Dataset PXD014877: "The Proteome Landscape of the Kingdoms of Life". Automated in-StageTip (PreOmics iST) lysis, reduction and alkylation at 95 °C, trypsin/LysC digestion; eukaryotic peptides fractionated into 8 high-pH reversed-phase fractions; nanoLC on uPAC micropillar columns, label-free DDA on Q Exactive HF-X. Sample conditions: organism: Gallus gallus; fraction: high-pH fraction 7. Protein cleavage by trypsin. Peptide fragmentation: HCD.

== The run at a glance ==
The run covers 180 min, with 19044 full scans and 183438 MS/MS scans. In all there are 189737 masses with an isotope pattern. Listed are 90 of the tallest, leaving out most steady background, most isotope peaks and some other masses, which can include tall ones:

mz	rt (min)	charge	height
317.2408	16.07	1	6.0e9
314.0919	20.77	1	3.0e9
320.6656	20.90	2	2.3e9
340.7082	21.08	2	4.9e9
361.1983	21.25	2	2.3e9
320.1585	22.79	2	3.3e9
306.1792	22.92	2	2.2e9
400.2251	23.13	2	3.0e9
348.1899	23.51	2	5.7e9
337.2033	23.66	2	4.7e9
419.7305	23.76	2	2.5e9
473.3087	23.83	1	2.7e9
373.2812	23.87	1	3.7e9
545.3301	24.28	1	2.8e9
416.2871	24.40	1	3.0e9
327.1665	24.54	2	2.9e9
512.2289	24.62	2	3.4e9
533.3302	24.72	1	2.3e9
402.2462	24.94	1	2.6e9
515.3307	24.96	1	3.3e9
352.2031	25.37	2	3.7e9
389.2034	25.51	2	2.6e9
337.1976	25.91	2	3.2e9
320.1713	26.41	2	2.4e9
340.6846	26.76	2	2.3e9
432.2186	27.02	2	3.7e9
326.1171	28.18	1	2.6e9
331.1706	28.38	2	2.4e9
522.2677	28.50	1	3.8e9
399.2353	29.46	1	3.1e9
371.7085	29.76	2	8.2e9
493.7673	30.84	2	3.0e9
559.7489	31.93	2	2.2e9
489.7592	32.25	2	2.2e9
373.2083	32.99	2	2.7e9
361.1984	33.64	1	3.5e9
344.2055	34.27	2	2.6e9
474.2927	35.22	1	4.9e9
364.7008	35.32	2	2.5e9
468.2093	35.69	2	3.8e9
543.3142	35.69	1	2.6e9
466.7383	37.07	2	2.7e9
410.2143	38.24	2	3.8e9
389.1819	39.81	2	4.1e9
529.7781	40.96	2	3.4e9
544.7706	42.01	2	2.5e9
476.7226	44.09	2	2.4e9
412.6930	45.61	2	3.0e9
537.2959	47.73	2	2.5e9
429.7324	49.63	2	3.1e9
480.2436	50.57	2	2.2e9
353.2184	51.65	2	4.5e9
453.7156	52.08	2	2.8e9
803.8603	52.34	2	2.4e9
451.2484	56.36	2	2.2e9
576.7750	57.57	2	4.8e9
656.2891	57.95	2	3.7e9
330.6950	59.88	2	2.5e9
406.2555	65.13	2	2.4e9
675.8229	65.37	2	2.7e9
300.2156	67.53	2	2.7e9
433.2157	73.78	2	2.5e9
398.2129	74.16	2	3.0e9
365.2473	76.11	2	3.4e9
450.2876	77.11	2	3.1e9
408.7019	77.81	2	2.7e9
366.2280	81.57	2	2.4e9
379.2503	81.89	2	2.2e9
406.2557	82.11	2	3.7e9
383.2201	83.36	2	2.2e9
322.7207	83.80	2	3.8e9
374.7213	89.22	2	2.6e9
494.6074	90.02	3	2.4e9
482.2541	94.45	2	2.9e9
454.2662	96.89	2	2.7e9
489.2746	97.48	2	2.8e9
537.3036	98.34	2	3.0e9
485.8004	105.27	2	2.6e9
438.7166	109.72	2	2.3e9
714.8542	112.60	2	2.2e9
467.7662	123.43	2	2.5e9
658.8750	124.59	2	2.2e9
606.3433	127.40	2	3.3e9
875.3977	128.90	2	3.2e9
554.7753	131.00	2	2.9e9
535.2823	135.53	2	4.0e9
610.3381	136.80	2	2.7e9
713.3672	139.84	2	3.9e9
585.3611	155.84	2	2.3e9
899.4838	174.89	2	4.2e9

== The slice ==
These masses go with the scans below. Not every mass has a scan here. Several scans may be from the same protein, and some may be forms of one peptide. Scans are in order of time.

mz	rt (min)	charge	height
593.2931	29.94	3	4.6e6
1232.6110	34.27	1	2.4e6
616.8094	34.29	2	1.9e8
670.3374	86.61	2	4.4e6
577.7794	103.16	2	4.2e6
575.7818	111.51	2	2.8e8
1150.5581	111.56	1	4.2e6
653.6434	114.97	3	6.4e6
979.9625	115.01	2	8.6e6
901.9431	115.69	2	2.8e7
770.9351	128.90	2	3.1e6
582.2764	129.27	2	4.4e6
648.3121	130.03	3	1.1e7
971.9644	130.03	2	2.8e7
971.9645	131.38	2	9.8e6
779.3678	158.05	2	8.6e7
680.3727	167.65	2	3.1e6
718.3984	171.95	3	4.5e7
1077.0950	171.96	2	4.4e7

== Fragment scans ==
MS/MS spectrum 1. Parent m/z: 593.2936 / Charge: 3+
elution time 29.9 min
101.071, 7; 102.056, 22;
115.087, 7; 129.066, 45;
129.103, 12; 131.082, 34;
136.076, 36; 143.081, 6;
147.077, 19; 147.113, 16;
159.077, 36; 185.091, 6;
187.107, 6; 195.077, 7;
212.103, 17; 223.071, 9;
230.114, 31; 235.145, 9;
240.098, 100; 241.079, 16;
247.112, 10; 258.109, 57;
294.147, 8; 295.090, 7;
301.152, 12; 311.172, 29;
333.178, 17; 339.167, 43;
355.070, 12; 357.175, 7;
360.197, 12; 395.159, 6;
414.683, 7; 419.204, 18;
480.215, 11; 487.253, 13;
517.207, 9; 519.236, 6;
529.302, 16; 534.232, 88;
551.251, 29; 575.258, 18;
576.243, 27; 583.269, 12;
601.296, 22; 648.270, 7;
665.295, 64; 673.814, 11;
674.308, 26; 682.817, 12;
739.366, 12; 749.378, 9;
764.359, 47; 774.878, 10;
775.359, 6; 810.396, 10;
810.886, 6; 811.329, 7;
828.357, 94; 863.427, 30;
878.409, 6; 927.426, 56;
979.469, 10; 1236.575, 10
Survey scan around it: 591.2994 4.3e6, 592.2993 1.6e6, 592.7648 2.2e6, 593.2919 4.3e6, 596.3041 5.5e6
Proposed sequence: SAAAIQEQTEGK(+57.02)ESSGK (very low)
From: Guanine nucleotide-binding protein-like 3 (GNL3, F1NLK0), if the peptide is right
Ions assigned:
* 101.071 = imm. Q
* 102.056 = imm. E
* 129.103 = y1-H2O
* 131.082 = a2
* 147.113 = y1
* 159.077 = b2
* 187.107 = y2-NH3
* 212.103 = b3-H2O
* 230.114 = b3
* 301.152 = b4
* 673.814 = y12-H2O 2+
* 674.308 = y12-NH3 2+
* 682.817 = y12 2+
* 739.366 = y13 2+
* 749.378 = y7
* 774.878 = y14 2+
* 810.396 = y15 2+
* 979.469 = y9
* 1236.575 = y11

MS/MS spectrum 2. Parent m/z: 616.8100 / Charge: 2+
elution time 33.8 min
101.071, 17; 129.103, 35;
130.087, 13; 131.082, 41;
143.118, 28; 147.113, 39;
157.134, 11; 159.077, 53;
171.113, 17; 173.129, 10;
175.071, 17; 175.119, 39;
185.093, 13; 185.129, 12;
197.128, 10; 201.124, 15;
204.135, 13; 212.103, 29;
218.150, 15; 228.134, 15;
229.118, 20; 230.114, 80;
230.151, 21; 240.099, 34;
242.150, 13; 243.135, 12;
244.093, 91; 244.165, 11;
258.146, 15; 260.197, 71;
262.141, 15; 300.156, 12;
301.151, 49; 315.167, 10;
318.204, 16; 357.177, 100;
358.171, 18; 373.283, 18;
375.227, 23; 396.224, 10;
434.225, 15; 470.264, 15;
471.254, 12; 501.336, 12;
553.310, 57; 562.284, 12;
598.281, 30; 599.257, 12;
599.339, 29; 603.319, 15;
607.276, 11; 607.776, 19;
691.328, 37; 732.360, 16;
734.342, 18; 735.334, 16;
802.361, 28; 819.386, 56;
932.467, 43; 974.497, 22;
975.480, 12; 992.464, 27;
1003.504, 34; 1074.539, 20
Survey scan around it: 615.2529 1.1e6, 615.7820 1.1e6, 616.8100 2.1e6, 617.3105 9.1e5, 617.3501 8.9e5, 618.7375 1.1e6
Proposed sequence: SAAAIQEQTEGK (very high)
From: Guanine nucleotide-binding protein-like 3 (GNL3, F1NLK0)
Ions assigned:
* 101.071 = imm. Q
* 129.103 = y1-H2O
* 130.087 = y1-NH3
* 131.082 = a2
* 147.113 = y1
* 159.077 = b2
* 204.135 = y2
* 212.103 = b3-H2O
* 230.114 = b3
* 301.151 = b4
* 315.167 = y3-H2O
* 396.224 = b5-H2O
* 434.225 = y4
* 562.284 = y5
* 691.328 = y6
* 802.361 = y7-NH3
* 819.386 = y7
* 932.467 = y8
* 1003.504 = y9
* 1074.539 = y10

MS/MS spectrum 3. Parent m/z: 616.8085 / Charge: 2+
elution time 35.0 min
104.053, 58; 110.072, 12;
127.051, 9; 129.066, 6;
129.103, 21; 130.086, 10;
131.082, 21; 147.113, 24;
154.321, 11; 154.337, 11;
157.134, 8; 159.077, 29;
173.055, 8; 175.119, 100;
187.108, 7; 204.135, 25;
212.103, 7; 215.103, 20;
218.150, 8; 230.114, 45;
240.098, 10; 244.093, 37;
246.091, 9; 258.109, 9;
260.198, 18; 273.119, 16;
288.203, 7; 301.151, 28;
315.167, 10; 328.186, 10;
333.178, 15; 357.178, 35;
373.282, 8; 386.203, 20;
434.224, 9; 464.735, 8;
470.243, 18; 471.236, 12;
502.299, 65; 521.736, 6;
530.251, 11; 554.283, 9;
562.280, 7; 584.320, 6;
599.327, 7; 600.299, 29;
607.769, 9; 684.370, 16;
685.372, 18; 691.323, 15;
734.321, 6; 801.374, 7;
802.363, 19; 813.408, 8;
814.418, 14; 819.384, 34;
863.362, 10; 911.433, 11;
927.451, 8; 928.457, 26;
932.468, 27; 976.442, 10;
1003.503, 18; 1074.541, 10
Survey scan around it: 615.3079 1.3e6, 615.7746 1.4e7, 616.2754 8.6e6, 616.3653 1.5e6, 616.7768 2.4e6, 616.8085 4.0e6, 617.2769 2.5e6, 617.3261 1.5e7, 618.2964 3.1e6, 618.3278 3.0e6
The same precursor as scan 2. Recurring here: scan 2's y2, y4, y5, y6, y7, y8, y9 and y10.
Proposed sequence: SAAAIQEQTEGK (very high)
From: Guanine nucleotide-binding protein-like 3 (GNL3, F1NLK0)
Ions assigned:
* 129.103 = y1-H2O
* 130.086 = y1-NH3
* 131.082 = a2
* 147.113 = y1
* 159.077 = b2
* 187.108 = y2-NH3
* 204.135 = y2
* 212.103 = b3-H2O
* 230.114 = b3
* 301.151 = b4
* 315.167 = y3-H2O
* 333.178 = y3
* 434.224 = y4
* 562.280 = y5
* 691.323 = y6
* 801.374 = y7-H2O
* 802.363 = y7-NH3
* 819.384 = y7
* 932.468 = y8
* 1003.503 = y9
* 1074.541 = y10

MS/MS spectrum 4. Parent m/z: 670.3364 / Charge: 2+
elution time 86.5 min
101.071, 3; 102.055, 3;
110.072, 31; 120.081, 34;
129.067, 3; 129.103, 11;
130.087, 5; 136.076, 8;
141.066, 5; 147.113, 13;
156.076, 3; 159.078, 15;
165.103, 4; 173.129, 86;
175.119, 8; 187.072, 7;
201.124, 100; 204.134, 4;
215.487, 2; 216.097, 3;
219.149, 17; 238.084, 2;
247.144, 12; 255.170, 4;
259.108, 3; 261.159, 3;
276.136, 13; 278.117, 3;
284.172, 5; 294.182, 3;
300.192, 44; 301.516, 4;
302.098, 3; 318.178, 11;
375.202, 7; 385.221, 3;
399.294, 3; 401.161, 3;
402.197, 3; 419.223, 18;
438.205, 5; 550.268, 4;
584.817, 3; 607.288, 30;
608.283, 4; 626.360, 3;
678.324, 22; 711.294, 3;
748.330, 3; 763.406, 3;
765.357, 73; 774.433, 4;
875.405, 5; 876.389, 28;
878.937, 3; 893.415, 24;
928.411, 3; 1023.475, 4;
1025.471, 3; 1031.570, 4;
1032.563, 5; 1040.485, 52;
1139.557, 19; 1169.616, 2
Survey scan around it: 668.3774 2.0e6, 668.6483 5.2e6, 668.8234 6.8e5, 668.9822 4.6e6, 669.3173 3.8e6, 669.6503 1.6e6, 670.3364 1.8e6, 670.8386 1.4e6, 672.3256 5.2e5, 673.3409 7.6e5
Proposed sequence: SIVFQSAGMTNGK (very high)
From: Guanine nucleotide-binding protein-like 3 (GNL3, F1NLK0)
Ions assigned:
* 101.071 = imm. Q
* 120.081 = imm. F
* 129.067 = internal AG
* 129.103 = y1-H2O
* 130.087 = y1-NH3
* 141.066 = internal SA-H2O
* 147.113 = y1
* 159.078 = internal SA
* 173.129 = a2
* 201.124 = b2
* 204.134 = y2
* 216.097 = internal QS
* 219.149 = internal VF-CO
* 247.144 = internal VF
* 276.136 = internal FQ
* 300.192 = b3
* 318.178 = y3
* 375.202 = internal VFQ
* 402.197 = y4-NH3
* 419.223 = y4
* 438.205 = y9-H2O 2+
* 550.268 = y5
* 607.288 = y6
* 678.324 = y7
* 748.330 = y8-NH3
* 765.357 = y8
* 875.405 = y9-H2O
* 876.389 = y9-NH3
* 893.415 = y9
* 1040.485 = y10
* 1139.557 = y11

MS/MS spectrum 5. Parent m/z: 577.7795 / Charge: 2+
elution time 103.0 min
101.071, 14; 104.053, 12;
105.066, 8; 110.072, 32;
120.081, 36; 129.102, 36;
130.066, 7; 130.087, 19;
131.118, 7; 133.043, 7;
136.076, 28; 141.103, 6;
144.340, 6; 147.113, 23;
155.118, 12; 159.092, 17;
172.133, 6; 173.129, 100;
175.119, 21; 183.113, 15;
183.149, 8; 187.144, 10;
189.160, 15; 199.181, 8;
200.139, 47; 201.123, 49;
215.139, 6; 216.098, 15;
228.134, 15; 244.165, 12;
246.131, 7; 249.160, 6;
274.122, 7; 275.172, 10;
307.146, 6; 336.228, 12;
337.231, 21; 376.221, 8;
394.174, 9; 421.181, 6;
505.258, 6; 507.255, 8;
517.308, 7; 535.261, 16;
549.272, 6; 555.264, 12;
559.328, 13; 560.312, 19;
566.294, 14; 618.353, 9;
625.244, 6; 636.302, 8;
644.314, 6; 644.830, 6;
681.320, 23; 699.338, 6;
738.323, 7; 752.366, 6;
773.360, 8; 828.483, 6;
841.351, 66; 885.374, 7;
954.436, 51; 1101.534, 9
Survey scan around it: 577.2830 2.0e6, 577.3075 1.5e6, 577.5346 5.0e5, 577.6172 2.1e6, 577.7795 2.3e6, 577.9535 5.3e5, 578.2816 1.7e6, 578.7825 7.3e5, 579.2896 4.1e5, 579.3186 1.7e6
Proposed sequence: SLLC(+57.02)DW(+3.99)TGAK (high)
From: Guanine nucleotide-binding protein-like 3 (GNL3, F1NLK0)
Ions assigned:
* 129.102 = y1-H2O
* 130.087 = y1-NH3
* 133.043 = imm. C(cam)
* 147.113 = y1
* 159.092 = imm. W
* 173.129 = a2
* 183.113 = b2-H2O
* 200.139 = y2-H2O
* 201.123 = b2
* 274.122 = internal LC(+57.02)
* 275.172 = y3
* 376.221 = y4
* 421.181 = y7 2+
* 549.272 = y5-NH3
* 566.294 = y5
* 681.320 = y6
* 841.351 = y7
* 954.436 = y8

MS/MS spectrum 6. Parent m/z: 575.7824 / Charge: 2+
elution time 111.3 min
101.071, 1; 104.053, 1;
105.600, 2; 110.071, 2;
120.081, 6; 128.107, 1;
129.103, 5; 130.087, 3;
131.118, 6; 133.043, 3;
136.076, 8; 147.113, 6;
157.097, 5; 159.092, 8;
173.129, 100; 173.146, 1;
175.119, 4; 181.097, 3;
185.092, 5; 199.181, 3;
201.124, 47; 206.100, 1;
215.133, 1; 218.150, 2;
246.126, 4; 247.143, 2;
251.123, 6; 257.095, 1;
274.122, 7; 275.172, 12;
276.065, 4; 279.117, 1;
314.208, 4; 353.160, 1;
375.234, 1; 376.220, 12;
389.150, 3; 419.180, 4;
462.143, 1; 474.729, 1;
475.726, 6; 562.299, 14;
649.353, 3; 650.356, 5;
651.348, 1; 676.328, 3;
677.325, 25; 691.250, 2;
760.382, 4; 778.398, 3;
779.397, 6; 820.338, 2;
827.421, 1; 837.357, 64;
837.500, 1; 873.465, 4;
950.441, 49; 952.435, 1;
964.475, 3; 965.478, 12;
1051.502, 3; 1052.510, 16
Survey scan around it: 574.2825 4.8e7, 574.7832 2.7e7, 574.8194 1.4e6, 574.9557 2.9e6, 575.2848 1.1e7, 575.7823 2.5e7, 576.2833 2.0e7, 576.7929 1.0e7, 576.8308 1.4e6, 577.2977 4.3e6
Relative to scan 5, the neutral mass is about 3.99 Da lighter. Recurring here: that scan's b2, y1, y3 and y4. Shifted by that mass, divided by the ion's charge: scan 5's y5 to 562.299, y6 to 677.325, y7 to 837.357, y7 2+ to 419.180, y8 to 950.441.
Proposed sequence: SLLC(+57.02)DWTGAK (very high)
From: Guanine nucleotide-binding protein-like 3 (GNL3, F1NLK0)
Ions assigned:
* 129.103 = y1-H2O
* 130.087 = y1-NH3
* 133.043 = imm. C(cam)
* 147.113 = y1
* 159.092 = imm. W
* 173.129 = a2
* 201.124 = b2
* 218.150 = y2
* 246.126 = internal LC(+57.02)-CO
* 274.122 = internal LC(+57.02)
* 275.172 = y3
* 276.065 = internal C(+57.02)D
* 314.208 = b3
* 376.220 = y4
* 389.150 = internal LC(+57.02)D
* 419.180 = y7 2+
* 462.143 = internal C(+57.02)DW
* 475.726 = y8 2+
* 562.299 = y5
* 677.325 = y6
* 820.338 = y7-NH3
* 837.357 = y7
* 950.441 = y8

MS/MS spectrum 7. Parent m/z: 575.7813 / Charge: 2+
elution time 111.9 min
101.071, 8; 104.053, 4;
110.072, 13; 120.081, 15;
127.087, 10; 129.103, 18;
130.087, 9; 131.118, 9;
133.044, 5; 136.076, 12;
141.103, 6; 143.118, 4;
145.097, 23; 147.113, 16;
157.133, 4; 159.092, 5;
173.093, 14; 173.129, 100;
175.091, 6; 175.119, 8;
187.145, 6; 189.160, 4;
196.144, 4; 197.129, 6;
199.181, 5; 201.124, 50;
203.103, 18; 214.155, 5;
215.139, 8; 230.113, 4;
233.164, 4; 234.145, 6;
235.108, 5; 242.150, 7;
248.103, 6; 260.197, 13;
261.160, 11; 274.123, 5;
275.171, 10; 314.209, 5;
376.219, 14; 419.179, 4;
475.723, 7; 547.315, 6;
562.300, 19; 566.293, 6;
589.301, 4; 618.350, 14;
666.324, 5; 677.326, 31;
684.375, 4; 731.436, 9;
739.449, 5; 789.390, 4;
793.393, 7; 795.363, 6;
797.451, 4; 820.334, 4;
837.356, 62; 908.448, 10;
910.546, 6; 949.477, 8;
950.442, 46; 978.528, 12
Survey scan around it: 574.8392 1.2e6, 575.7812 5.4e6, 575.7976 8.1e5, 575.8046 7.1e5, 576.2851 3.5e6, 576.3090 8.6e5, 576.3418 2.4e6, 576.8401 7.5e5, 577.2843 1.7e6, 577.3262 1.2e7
Same precursor as scan 6. Recurring here: scan 6's y3, y4, y5, y6, y7, y7 2+, y8 and y8 2+.
Proposed sequence: SLLC(+57.02)DWTGAK (very high)
From: Guanine nucleotide-binding protein-like 3 (GNL3, F1NLK0)
Ions assigned:
* 129.103 = y1-H2O
* 130.087 = y1-NH3
* 133.044 = imm. C(cam)
* 147.113 = y1
* 159.092 = imm. W
* 173.129 = a2
* 201.124 = b2
* 230.113 = internal TGA
* 274.123 = internal LC(+57.02)
* 275.171 = y3
* 314.209 = b3
* 376.219 = y4
* 419.179 = y7 2+
* 475.723 = y8 2+
* 562.300 = y5
* 677.326 = y6
* 820.334 = y7-NH3
* 837.356 = y7
* 950.442 = y8

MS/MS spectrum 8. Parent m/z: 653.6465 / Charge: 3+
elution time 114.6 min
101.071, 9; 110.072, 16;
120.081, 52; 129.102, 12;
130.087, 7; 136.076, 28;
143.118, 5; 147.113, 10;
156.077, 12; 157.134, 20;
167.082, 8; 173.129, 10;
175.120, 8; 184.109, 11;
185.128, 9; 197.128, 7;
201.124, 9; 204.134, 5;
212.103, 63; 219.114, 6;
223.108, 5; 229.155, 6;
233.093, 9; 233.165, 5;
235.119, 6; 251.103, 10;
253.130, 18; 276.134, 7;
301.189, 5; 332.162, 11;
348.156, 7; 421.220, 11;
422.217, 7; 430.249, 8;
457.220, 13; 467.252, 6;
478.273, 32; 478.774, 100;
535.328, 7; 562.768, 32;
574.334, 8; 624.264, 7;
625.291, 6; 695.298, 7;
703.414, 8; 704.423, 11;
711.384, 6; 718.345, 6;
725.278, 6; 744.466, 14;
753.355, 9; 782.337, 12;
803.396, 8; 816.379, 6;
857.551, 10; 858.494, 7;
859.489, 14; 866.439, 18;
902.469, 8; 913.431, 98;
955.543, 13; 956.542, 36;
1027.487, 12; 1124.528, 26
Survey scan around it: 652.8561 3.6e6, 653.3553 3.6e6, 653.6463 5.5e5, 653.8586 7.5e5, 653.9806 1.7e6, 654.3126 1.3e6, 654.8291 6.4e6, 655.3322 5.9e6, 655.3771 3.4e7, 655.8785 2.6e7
Proposed sequence: YPSPASSIVFQSAGM(+15.99)TN(+0.98)GK (moderate)
From: Guanine nucleotide-binding protein-like 3 (GNL3, F1NLK0), if the peptide is right
Ions assigned:
* 101.071 = imm. Q
* 120.081 = imm. F
* 129.102 = y1-H2O
* 130.087 = y1-NH3
* 136.076 = imm. Y
* 147.113 = y1
* 204.134 = y2
* 348.156 = b3
* 624.264 = y6
* 695.298 = y7
* 782.337 = y8
* 803.396 = b8
* 902.469 = b9

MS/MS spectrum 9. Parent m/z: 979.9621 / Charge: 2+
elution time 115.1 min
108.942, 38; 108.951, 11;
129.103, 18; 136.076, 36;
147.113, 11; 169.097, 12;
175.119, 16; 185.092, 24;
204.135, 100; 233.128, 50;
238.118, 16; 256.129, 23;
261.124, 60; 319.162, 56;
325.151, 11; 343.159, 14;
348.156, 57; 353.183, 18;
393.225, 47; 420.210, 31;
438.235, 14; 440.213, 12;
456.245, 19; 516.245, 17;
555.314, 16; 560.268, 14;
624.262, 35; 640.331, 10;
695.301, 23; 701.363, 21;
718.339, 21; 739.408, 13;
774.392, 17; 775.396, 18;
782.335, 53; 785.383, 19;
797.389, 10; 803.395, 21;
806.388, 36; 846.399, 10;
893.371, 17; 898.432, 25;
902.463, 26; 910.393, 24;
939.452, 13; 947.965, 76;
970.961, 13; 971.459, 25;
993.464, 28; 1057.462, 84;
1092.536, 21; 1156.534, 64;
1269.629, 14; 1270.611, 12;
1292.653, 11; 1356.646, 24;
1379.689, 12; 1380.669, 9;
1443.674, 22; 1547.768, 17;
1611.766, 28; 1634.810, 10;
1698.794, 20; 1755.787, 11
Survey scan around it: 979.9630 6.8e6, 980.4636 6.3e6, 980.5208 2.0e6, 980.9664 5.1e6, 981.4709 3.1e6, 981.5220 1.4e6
Proposed sequence: YPSPASSIVFQSAGM(+15.99)TN(+0.98)GK (very high)
From: Guanine nucleotide-binding protein-like 3 (GNL3, F1NLK0)
Ions assigned:
* 129.103 = y1-H2O
* 136.076 = imm. Y
* 147.113 = y1
* 169.097 = internal PA
* 185.092 = internal PS
* 204.135 = y2
* 233.128 = a2
* 238.118 = internal SPA-H2O
* 256.129 = internal SPA
* 261.124 = b2
* 319.162 = y3
* 343.159 = internal SPAS
* 348.156 = b3
* 353.183 = internal PSPA
* 420.210 = y4
* 440.213 = internal PSPAS
* 456.245 = internal PASSI
* 516.245 = b5
* 555.314 = internal PASSIV
* 560.268 = y6-CH4SO
* 624.262 = y6
* 695.301 = y7
* 718.339 = y8-CH4SO
* 774.392 = y16-CH4SO 2+
* 775.396 = a8
* 782.335 = y8
* 785.383 = b8-H2O
* 797.389 = y16-H2O 2+
* 803.395 = b8
* 806.388 = y16 2+
* 846.399 = y9-CH4SO
* 893.371 = y9-NH3
* 898.432 = y18 2+
* 902.463 = b9
* 910.393 = y9
* 947.965 = prec-CH4SO 2+
* 970.961 = prec-H2O 2+
* 971.459 = prec-H2O 2+ M+1
* 993.464 = y10-CH4SO
* 1057.462 = y10
* 1092.536 = y11-CH4SO
* 1156.534 = y11
* 1292.653 = y13-CH4SO
* 1356.646 = y13
* 1379.689 = y14-CH4SO
* 1443.674 = y14
* 1547.768 = y16-CH4SO
* 1611.766 = y16
* 1634.810 = y17-CH4SO
* 1698.794 = y17
* 1755.787 = b17

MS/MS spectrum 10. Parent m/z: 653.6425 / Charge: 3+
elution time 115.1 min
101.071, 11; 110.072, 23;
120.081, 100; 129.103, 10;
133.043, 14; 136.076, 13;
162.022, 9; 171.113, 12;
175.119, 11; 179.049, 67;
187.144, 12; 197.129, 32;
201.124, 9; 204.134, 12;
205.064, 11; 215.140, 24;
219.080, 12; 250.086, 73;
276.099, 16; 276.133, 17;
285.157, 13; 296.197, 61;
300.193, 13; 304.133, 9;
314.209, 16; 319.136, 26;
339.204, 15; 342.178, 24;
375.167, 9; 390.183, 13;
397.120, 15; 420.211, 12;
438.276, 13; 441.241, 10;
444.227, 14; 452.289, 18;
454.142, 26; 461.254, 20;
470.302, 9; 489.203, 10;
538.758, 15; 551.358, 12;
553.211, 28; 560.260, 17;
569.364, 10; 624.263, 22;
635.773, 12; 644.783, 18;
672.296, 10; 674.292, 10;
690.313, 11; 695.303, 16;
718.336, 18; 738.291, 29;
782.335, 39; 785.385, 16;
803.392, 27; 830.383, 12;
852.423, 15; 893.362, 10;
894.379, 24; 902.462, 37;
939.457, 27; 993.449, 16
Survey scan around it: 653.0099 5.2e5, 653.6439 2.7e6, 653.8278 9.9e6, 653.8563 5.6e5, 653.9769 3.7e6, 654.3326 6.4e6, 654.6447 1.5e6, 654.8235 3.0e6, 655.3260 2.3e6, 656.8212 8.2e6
Same neutral mass as scan 9, in a different charge state and at about the same time. The peaks in common include that scan's b8, b9, y2, y4, y6, y7 and y8.
Proposed sequence: YPSPASSIVFQSAGM(+15.99)TN(+0.98)GK (high)
From: Guanine nucleotide-binding protein-like 3 (GNL3, F1NLK0)
Ions assigned:
* 101.071 = imm. Q
* 120.081 = imm. F
* 129.103 = y1-H2O
* 136.076 = imm. Y
* 204.134 = y2
* 276.099 = internal AGM(+15.99)
* 300.193 = internal SIV
* 420.211 = y4
* 624.263 = y6
* 672.296 = b7-H2O
* 690.313 = b7
* 695.303 = y7
* 718.336 = y8-CH4SO
* 782.335 = y8
* 785.385 = b8-H2O
* 803.392 = b8
* 893.362 = y9-NH3
* 902.462 = b9

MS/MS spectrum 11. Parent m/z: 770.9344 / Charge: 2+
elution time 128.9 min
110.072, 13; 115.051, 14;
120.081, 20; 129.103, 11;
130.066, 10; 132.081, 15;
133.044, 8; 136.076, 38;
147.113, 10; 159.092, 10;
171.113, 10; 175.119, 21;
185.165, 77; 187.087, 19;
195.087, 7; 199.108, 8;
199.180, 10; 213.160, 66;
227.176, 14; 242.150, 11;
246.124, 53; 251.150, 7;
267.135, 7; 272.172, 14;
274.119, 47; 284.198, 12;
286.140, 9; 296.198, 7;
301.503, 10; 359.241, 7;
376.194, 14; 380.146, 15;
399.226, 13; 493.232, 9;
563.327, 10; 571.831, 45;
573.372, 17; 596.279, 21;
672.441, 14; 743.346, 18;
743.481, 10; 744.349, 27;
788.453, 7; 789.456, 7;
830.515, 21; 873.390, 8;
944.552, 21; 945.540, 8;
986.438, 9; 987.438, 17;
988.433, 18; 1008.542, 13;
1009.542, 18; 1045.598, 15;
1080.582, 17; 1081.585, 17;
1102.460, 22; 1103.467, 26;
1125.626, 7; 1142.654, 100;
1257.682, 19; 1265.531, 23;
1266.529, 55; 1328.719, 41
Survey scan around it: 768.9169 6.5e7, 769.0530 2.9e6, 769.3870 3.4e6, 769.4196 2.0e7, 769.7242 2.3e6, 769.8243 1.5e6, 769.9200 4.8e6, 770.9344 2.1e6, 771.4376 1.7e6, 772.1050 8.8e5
Proposed sequence: IVADPTNSAVTLALR (very high)
From: Guanine nucleotide-binding protein-like 3 (GNL3, F1NLK0)
Ions assigned:
* 171.113 = internal VA
* 175.119 = y1
* 185.165 = a2
* 199.108 = internal PT
* 213.160 = b2
* 284.198 = b3
* 286.140 = internal VAD
* 359.241 = y3
* 399.226 = b4
* 571.831 = y11 2+
* 573.372 = y5
* 672.441 = y6
* 743.481 = y7
* 830.515 = y8
* 944.552 = y9
* 1045.598 = y10
* 1125.626 = y11-NH3
* 1142.654 = y11
* 1257.682 = y12
* 1328.719 = y13

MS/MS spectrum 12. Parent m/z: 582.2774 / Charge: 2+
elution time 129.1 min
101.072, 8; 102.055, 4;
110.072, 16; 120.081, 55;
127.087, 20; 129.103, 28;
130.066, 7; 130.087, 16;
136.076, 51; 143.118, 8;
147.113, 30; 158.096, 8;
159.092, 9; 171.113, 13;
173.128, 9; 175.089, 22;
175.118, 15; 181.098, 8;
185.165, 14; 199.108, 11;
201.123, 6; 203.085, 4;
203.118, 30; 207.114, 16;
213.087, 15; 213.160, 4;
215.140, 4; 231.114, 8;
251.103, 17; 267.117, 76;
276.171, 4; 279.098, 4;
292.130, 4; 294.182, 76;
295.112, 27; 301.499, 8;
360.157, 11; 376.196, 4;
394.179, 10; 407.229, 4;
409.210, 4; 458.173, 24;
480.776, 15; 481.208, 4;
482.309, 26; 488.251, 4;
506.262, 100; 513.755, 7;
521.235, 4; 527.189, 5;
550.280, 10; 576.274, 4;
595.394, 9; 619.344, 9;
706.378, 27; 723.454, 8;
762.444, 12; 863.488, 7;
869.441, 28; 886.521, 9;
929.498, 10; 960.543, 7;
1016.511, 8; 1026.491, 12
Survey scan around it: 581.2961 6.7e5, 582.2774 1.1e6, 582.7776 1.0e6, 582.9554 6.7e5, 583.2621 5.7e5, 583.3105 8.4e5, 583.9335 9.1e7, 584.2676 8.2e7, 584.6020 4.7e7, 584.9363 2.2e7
Proposed sequence: M(+15.99)FYSIPDFK (very high)
From: Guanine nucleotide-binding protein-like 3 (GNL3, F1NLK0)
Ions assigned:
* 120.081 = imm. F
* 129.103 = y1-H2O
* 130.087 = y1-NH3
* 136.076 = imm. Y
* 147.113 = y1
* 173.128 = internal SI-CO
* 201.123 = internal SI
* 213.087 = internal PD
* 231.114 = b2-CH4SO
* 251.103 = internal YS
* 267.117 = a2
* 276.171 = y2-H2O
* 294.182 = y2
* 295.112 = b2
* 360.157 = internal PDF
* 394.179 = b3-CH4SO
* 409.210 = y3
* 458.173 = b3
* 481.208 = b4-CH4SO
* 488.251 = y4-H2O
* 506.262 = y4
* 550.280 = prec-CH4SO 2+
* 619.344 = y5
* 706.378 = y6
* 869.441 = y7
* 1016.511 = y8

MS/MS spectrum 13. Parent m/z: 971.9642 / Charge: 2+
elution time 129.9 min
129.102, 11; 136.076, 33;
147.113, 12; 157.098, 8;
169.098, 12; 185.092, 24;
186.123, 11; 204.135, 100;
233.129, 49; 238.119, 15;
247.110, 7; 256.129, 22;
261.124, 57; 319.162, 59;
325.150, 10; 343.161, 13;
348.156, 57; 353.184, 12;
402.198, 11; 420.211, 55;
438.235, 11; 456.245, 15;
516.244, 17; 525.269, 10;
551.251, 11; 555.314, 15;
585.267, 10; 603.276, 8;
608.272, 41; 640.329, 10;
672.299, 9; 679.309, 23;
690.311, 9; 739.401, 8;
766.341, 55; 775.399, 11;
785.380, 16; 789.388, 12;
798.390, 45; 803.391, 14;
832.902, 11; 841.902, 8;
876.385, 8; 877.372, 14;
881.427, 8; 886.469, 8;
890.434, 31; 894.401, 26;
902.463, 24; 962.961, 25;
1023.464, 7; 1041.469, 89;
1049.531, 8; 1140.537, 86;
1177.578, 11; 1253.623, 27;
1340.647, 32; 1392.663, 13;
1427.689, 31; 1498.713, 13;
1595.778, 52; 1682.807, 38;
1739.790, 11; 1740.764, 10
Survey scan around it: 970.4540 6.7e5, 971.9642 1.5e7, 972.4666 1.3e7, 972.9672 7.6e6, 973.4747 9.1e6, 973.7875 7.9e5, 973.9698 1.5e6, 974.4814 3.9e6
Compared with scan 10, the neutral mass is about 15.99 Da lighter. The peaks in common include that scan's b7, b8, b9, y2 and y4. Moved by the same mass: scan 10's y6 to 608.272, y7 to 679.309, y8 to 766.341.
Proposed sequence: YPSPASSIVFQSAGMTN(+0.98)GK (very high)
From: Guanine nucleotide-binding protein-like 3 (GNL3, F1NLK0)
Ions assigned:
* 129.102 = y1-H2O
* 136.076 = imm. Y
* 147.113 = y1
* 157.098 = internal PS-CO
* 169.098 = internal PA
* 185.092 = internal PS
* 186.123 = y2-H2O
* 204.135 = y2
* 233.129 = a2
* 238.119 = internal SPA-H2O
* 256.129 = internal SPA
* 261.124 = b2
* 319.162 = y3
* 343.161 = internal SPAS
* 348.156 = b3
* 353.184 = internal PSPA
* 402.198 = y4-H2O
* 420.211 = y4
* 456.245 = internal PASSI
* 516.244 = b5
* 551.251 = y5
* 555.314 = internal PASSIV
* 585.267 = b6-H2O
* 603.276 = b6
* 608.272 = y6
* 672.299 = b7-H2O
* 679.309 = y7
* 690.311 = b7
* 766.341 = y8
* 775.399 = a8
* 785.380 = b8-H2O
* 789.388 = y16-H2O 2+
* 798.390 = y16 2+
* 803.391 = b8
* 832.902 = y17-H2O 2+
* 841.902 = y17 2+
* 876.385 = y9-H2O
* 877.372 = y9-NH3
* 881.427 = y18-H2O 2+
* 890.434 = y18 2+
* 894.401 = y9
* 902.463 = b9
* 962.961 = prec-H2O 2+
* 1023.464 = y10-H2O
* 1041.469 = y10
* 1049.531 = b10
* 1140.537 = y11
* 1253.623 = y12
* 1340.647 = y13
* 1427.689 = y14
* 1498.713 = y15
* 1595.778 = y16
* 1682.807 = y17
* 1739.790 = b17

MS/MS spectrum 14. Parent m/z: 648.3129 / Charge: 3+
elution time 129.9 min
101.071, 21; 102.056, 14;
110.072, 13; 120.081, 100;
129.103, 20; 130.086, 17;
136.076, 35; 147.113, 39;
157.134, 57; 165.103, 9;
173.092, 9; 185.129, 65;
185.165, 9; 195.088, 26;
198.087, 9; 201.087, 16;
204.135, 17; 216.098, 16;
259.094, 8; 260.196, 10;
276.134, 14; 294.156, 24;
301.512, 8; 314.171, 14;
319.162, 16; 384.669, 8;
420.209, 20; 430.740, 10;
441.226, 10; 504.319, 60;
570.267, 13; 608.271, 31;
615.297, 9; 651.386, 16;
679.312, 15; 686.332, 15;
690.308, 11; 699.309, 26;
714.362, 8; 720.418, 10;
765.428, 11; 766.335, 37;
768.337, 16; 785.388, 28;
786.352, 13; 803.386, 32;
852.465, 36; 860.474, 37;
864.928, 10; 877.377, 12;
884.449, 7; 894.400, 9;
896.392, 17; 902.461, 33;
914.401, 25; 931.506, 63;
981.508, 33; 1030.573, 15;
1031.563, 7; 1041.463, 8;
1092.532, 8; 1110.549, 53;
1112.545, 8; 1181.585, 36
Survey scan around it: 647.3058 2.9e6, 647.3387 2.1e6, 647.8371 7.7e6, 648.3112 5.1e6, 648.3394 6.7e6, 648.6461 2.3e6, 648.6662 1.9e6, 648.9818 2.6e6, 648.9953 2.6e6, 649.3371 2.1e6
Same neutral mass as scan 13, at another charge and at about the same time. The peaks in common include scan 13's y2, y3, y4, y6, y7, y8, y9 and y10.
Proposed sequence: YPSPASSIVFQSAGMTN(+0.98)GK (very high)
From: Guanine nucleotide-binding protein-like 3 (GNL3, F1NLK0)
Ions assigned:
* 101.071 = imm. Q
* 120.081 = imm. F
* 129.103 = y1-H2O
* 130.086 = y1-NH3
* 136.076 = imm. Y
* 147.113 = y1
* 198.087 = internal SAG-H2O
* 204.135 = y2
* 216.098 = internal SAG
* 319.162 = y3
* 420.209 = y4
* 608.271 = y6
* 679.312 = y7
* 690.308 = b7
* 766.335 = y8
* 785.388 = b8-H2O
* 803.386 = b8
* 877.377 = y9-NH3
* 884.449 = b9-H2O
* 894.400 = y9
* 902.461 = b9
* 1041.463 = y10

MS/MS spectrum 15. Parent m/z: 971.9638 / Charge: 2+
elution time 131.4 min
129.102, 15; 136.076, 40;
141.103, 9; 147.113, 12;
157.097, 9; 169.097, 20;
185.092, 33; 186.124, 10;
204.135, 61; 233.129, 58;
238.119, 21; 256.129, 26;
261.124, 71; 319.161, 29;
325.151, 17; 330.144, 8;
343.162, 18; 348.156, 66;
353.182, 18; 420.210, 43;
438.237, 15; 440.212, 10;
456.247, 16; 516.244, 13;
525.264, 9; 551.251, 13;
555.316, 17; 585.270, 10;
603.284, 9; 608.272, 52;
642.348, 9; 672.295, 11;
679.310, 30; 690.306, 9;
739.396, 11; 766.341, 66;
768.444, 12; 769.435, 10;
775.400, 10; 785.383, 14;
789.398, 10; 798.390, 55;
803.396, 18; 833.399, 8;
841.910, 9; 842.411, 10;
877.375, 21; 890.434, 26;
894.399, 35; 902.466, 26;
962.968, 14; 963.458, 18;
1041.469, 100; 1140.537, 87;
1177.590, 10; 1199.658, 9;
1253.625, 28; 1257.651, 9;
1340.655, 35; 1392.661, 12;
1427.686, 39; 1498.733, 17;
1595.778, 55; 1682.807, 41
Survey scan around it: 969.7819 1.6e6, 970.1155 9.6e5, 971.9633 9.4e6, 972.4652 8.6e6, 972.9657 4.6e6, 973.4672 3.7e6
The same precursor as scan 13, but 2 min later. Recurring here: that scan's y13, y14, y15, y16, y16 2+, y17, y17 2+ and y18 2+.
Proposed sequence: YPSPASSIVFQSAGMTN(+0.98)GK (very high)
From: Guanine nucleotide-binding protein-like 3 (GNL3, F1NLK0)
Ions assigned:
* 129.102 = y1-H2O
* 136.076 = imm. Y
* 141.103 = internal PA-CO
* 147.113 = y1
* 157.097 = internal PS-CO
* 169.097 = internal PA
* 185.092 = internal PS
* 186.124 = y2-H2O
* 204.135 = y2
* 233.129 = a2
* 238.119 = internal SPA-H2O
* 256.129 = internal SPA
* 261.124 = b2
* 319.161 = y3
* 330.144 = b3-H2O
* 343.162 = internal SPAS
* 348.156 = b3
* 353.182 = internal PSPA
* 420.210 = y4
* 440.212 = internal PSPAS
* 456.247 = internal PASSI
* 516.244 = b5
* 551.251 = y5
* 555.316 = internal PASSIV
* 585.270 = b6-H2O
* 603.284 = b6
* 608.272 = y6
* 672.295 = b7-H2O
* 679.310 = y7
* 690.306 = b7
* 766.341 = y8
* 775.400 = a8
* 785.383 = b8-H2O
* 798.390 = y16 2+
* 803.396 = b8
* 833.399 = y17-NH3 2+
* 841.910 = y17 2+
* 842.411 = y17 2+ M+1
* 877.375 = y9-NH3
* 890.434 = y18 2+
* 894.399 = y9
* 902.466 = b9
* 962.968 = prec-H2O 2+
* 963.458 = prec-NH3 2+
* 1041.469 = y10
* 1140.537 = y11
* 1177.590 = b11
* 1253.625 = y12
* 1340.655 = y13
* 1427.686 = y14
* 1498.733 = y15
* 1595.778 = y16
* 1682.807 = y17

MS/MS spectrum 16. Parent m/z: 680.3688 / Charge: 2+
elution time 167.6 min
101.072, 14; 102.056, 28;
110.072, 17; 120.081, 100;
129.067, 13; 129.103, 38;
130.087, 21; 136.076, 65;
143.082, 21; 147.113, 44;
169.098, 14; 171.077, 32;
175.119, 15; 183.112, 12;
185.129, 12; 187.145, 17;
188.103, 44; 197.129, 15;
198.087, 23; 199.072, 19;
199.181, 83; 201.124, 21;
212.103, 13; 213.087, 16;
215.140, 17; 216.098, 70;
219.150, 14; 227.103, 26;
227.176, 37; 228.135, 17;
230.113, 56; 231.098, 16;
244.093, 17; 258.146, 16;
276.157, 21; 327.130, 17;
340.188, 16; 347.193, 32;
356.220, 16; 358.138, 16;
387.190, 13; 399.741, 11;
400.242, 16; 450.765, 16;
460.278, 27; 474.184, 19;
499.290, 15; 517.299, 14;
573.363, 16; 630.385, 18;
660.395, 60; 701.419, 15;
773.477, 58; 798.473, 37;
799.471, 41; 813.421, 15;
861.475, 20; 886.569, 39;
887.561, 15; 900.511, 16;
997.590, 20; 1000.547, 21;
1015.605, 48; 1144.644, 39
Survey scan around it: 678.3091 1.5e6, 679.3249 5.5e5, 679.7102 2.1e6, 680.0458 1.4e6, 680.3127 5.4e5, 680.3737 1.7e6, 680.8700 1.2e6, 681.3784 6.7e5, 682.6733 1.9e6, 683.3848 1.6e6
Proposed sequence: NTEELLSLLAQ(+0.98)K (very high)
From: Guanine nucleotide-binding protein-like 3 (GNL3, F1NLK0)
Ions assigned:
* 102.056 = imm. E
* 129.103 = y1-H2O
* 130.087 = y1-NH3
* 147.113 = y1
* 188.103 = a2
* 198.087 = b2-H2O
* 199.072 = b2-NH3
* 216.098 = b2
* 258.146 = y2-H2O
* 276.157 = y2
* 327.130 = b3-H2O
* 347.193 = y3
* 356.220 = internal ELL
* 460.278 = y4
* 474.184 = b4
* 573.363 = y5
* 660.395 = y6
* 773.477 = y7
* 886.569 = y8
* 997.590 = y9-H2O
* 1015.605 = y9
* 1144.644 = y10

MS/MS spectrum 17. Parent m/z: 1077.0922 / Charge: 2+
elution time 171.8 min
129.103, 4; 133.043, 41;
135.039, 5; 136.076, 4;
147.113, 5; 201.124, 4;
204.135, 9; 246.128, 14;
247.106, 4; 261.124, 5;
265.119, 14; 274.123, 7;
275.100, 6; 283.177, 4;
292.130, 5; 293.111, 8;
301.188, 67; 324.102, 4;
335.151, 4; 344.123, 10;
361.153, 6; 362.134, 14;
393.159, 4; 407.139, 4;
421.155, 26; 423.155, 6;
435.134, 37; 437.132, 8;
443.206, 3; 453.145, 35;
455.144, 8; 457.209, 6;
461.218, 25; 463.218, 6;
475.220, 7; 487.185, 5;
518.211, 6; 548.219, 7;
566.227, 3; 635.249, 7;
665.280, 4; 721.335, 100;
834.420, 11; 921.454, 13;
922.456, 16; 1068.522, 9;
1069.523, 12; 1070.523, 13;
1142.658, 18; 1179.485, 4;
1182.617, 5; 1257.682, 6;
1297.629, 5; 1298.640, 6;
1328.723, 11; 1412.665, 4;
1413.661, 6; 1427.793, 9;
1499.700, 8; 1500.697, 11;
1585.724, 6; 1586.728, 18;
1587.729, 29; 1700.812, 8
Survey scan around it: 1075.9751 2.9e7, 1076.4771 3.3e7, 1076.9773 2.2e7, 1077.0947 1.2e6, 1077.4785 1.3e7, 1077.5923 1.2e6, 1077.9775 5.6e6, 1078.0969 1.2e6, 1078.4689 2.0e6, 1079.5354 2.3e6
Compared with scan 11, the neutral mass is about 612.32 Da heavier. The peaks in common include that scan's y11, y12 and y13.
Proposed sequence: ILDSPSIVADPTNSAVTLALR (low)
From: Guanine nucleotide-binding protein-like 3 (GNL3, F1NLK0), if the peptide is right
Ions assigned:
* 1142.658 = y11
* 1257.682 = y12
* 1328.723 = y13
* 1427.793 = y14

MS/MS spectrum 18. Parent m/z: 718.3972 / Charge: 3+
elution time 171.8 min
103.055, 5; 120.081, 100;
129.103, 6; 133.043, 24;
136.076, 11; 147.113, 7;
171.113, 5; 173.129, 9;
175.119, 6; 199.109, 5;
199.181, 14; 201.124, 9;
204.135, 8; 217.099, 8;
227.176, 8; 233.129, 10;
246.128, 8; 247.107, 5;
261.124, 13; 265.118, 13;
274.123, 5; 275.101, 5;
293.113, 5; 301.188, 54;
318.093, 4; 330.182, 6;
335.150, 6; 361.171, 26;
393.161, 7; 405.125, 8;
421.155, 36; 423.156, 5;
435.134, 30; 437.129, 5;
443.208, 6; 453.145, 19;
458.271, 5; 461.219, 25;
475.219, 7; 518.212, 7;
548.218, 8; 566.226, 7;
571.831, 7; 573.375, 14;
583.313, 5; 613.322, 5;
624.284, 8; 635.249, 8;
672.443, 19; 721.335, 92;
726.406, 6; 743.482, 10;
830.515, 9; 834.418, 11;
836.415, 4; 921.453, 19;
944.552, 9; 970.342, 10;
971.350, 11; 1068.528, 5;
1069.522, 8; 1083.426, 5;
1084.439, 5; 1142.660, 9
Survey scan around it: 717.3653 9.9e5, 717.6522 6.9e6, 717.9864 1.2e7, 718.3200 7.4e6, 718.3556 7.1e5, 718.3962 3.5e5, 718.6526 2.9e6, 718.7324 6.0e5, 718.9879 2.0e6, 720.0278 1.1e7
Relative to scan 11, this peptide measures about 612.32 Da heavier. The peaks in common include scan 11's y1, y5, y6, y7, y8, y9, y11 and y11 2+.
Proposed sequence: ILDSPSIVADPTNSAVTLALR (high)
From: Guanine nucleotide-binding protein-like 3 (GNL3, F1NLK0)
Ions assigned:
* 175.119 = y1
* 199.181 = a2
* 227.176 = b2
* 571.831 = y11 2+
* 573.375 = y5
* 613.322 = b6
* 672.443 = y6
* 726.406 = b7
* 743.482 = y7
* 830.515 = y8
* 944.552 = y9
* 1142.660 = y11
Apparently also in the isolation window: EYC(+57.02)ISSDDLFSLPYC(+57.02)PGK, 3+, precursor 717.65. Ions: y1 147.113, y2 204.135, b2 293.113, y3 301.188, b3 453.145, y4 461.219, b4 566.226, y5 624.284, y6 721.335, y7 834.418, y8 921.453, y9 1068.528

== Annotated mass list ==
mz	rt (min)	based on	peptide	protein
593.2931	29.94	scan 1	SAAAIQEQTEGK(+57.02)ESSGK (only a guess)	GNL3, if the peptide is right
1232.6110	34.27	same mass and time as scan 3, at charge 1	SAAAIQEQTEGK	GNL3
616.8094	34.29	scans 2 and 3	SAAAIQEQTEGK	GNL3
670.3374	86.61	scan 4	SIVFQSAGMTNGK	GNL3
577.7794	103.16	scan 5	SLLC(+57.02)DW(+3.99)TGAK	GNL3
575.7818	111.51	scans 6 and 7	SLLC(+57.02)DWTGAK	GNL3
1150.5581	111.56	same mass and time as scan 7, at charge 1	SLLC(+57.02)DWTGAK	GNL3
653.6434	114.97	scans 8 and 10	YPSPASSIVFQSAGM(+15.99)TN(+0.98)GK	GNL3
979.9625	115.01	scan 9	YPSPASSIVFQSAGM(+15.99)TN(+0.98)GK	GNL3
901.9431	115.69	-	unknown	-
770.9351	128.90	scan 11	IVADPTNSAVTLALR	GNL3
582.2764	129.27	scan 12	M(+15.99)FYSIPDFK	GNL3
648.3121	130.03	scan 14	YPSPASSIVFQSAGMTN(+0.98)GK	GNL3
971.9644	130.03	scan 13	YPSPASSIVFQSAGMTN(+0.98)GK	GNL3
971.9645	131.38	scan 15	YPSPASSIVFQSAGMTN(+0.98)GK	GNL3
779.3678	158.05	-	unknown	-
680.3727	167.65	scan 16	NTEELLSLLAQ(+0.98)K	GNL3
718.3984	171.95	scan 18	ILDSPSIVADPTNSAVTLALR	GNL3
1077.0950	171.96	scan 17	ILDSPSIVADPTNSAVTLALR (uncertain)	GNL3, if the peptide is right

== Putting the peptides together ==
- Scans 2, 3, 4, 5, 6, 7, 9, 10, 11, 12, 13, 14, 15, 16 and 18: 8 peptides of Guanine nucleotide-binding protein-like 3 (GNL3, F1NLK0). These scans cover residues 97-108, 304-324, 355-375, 393-402 and 449-467 of its 568 residues. Scans 1, 8 and 17 may belong here too.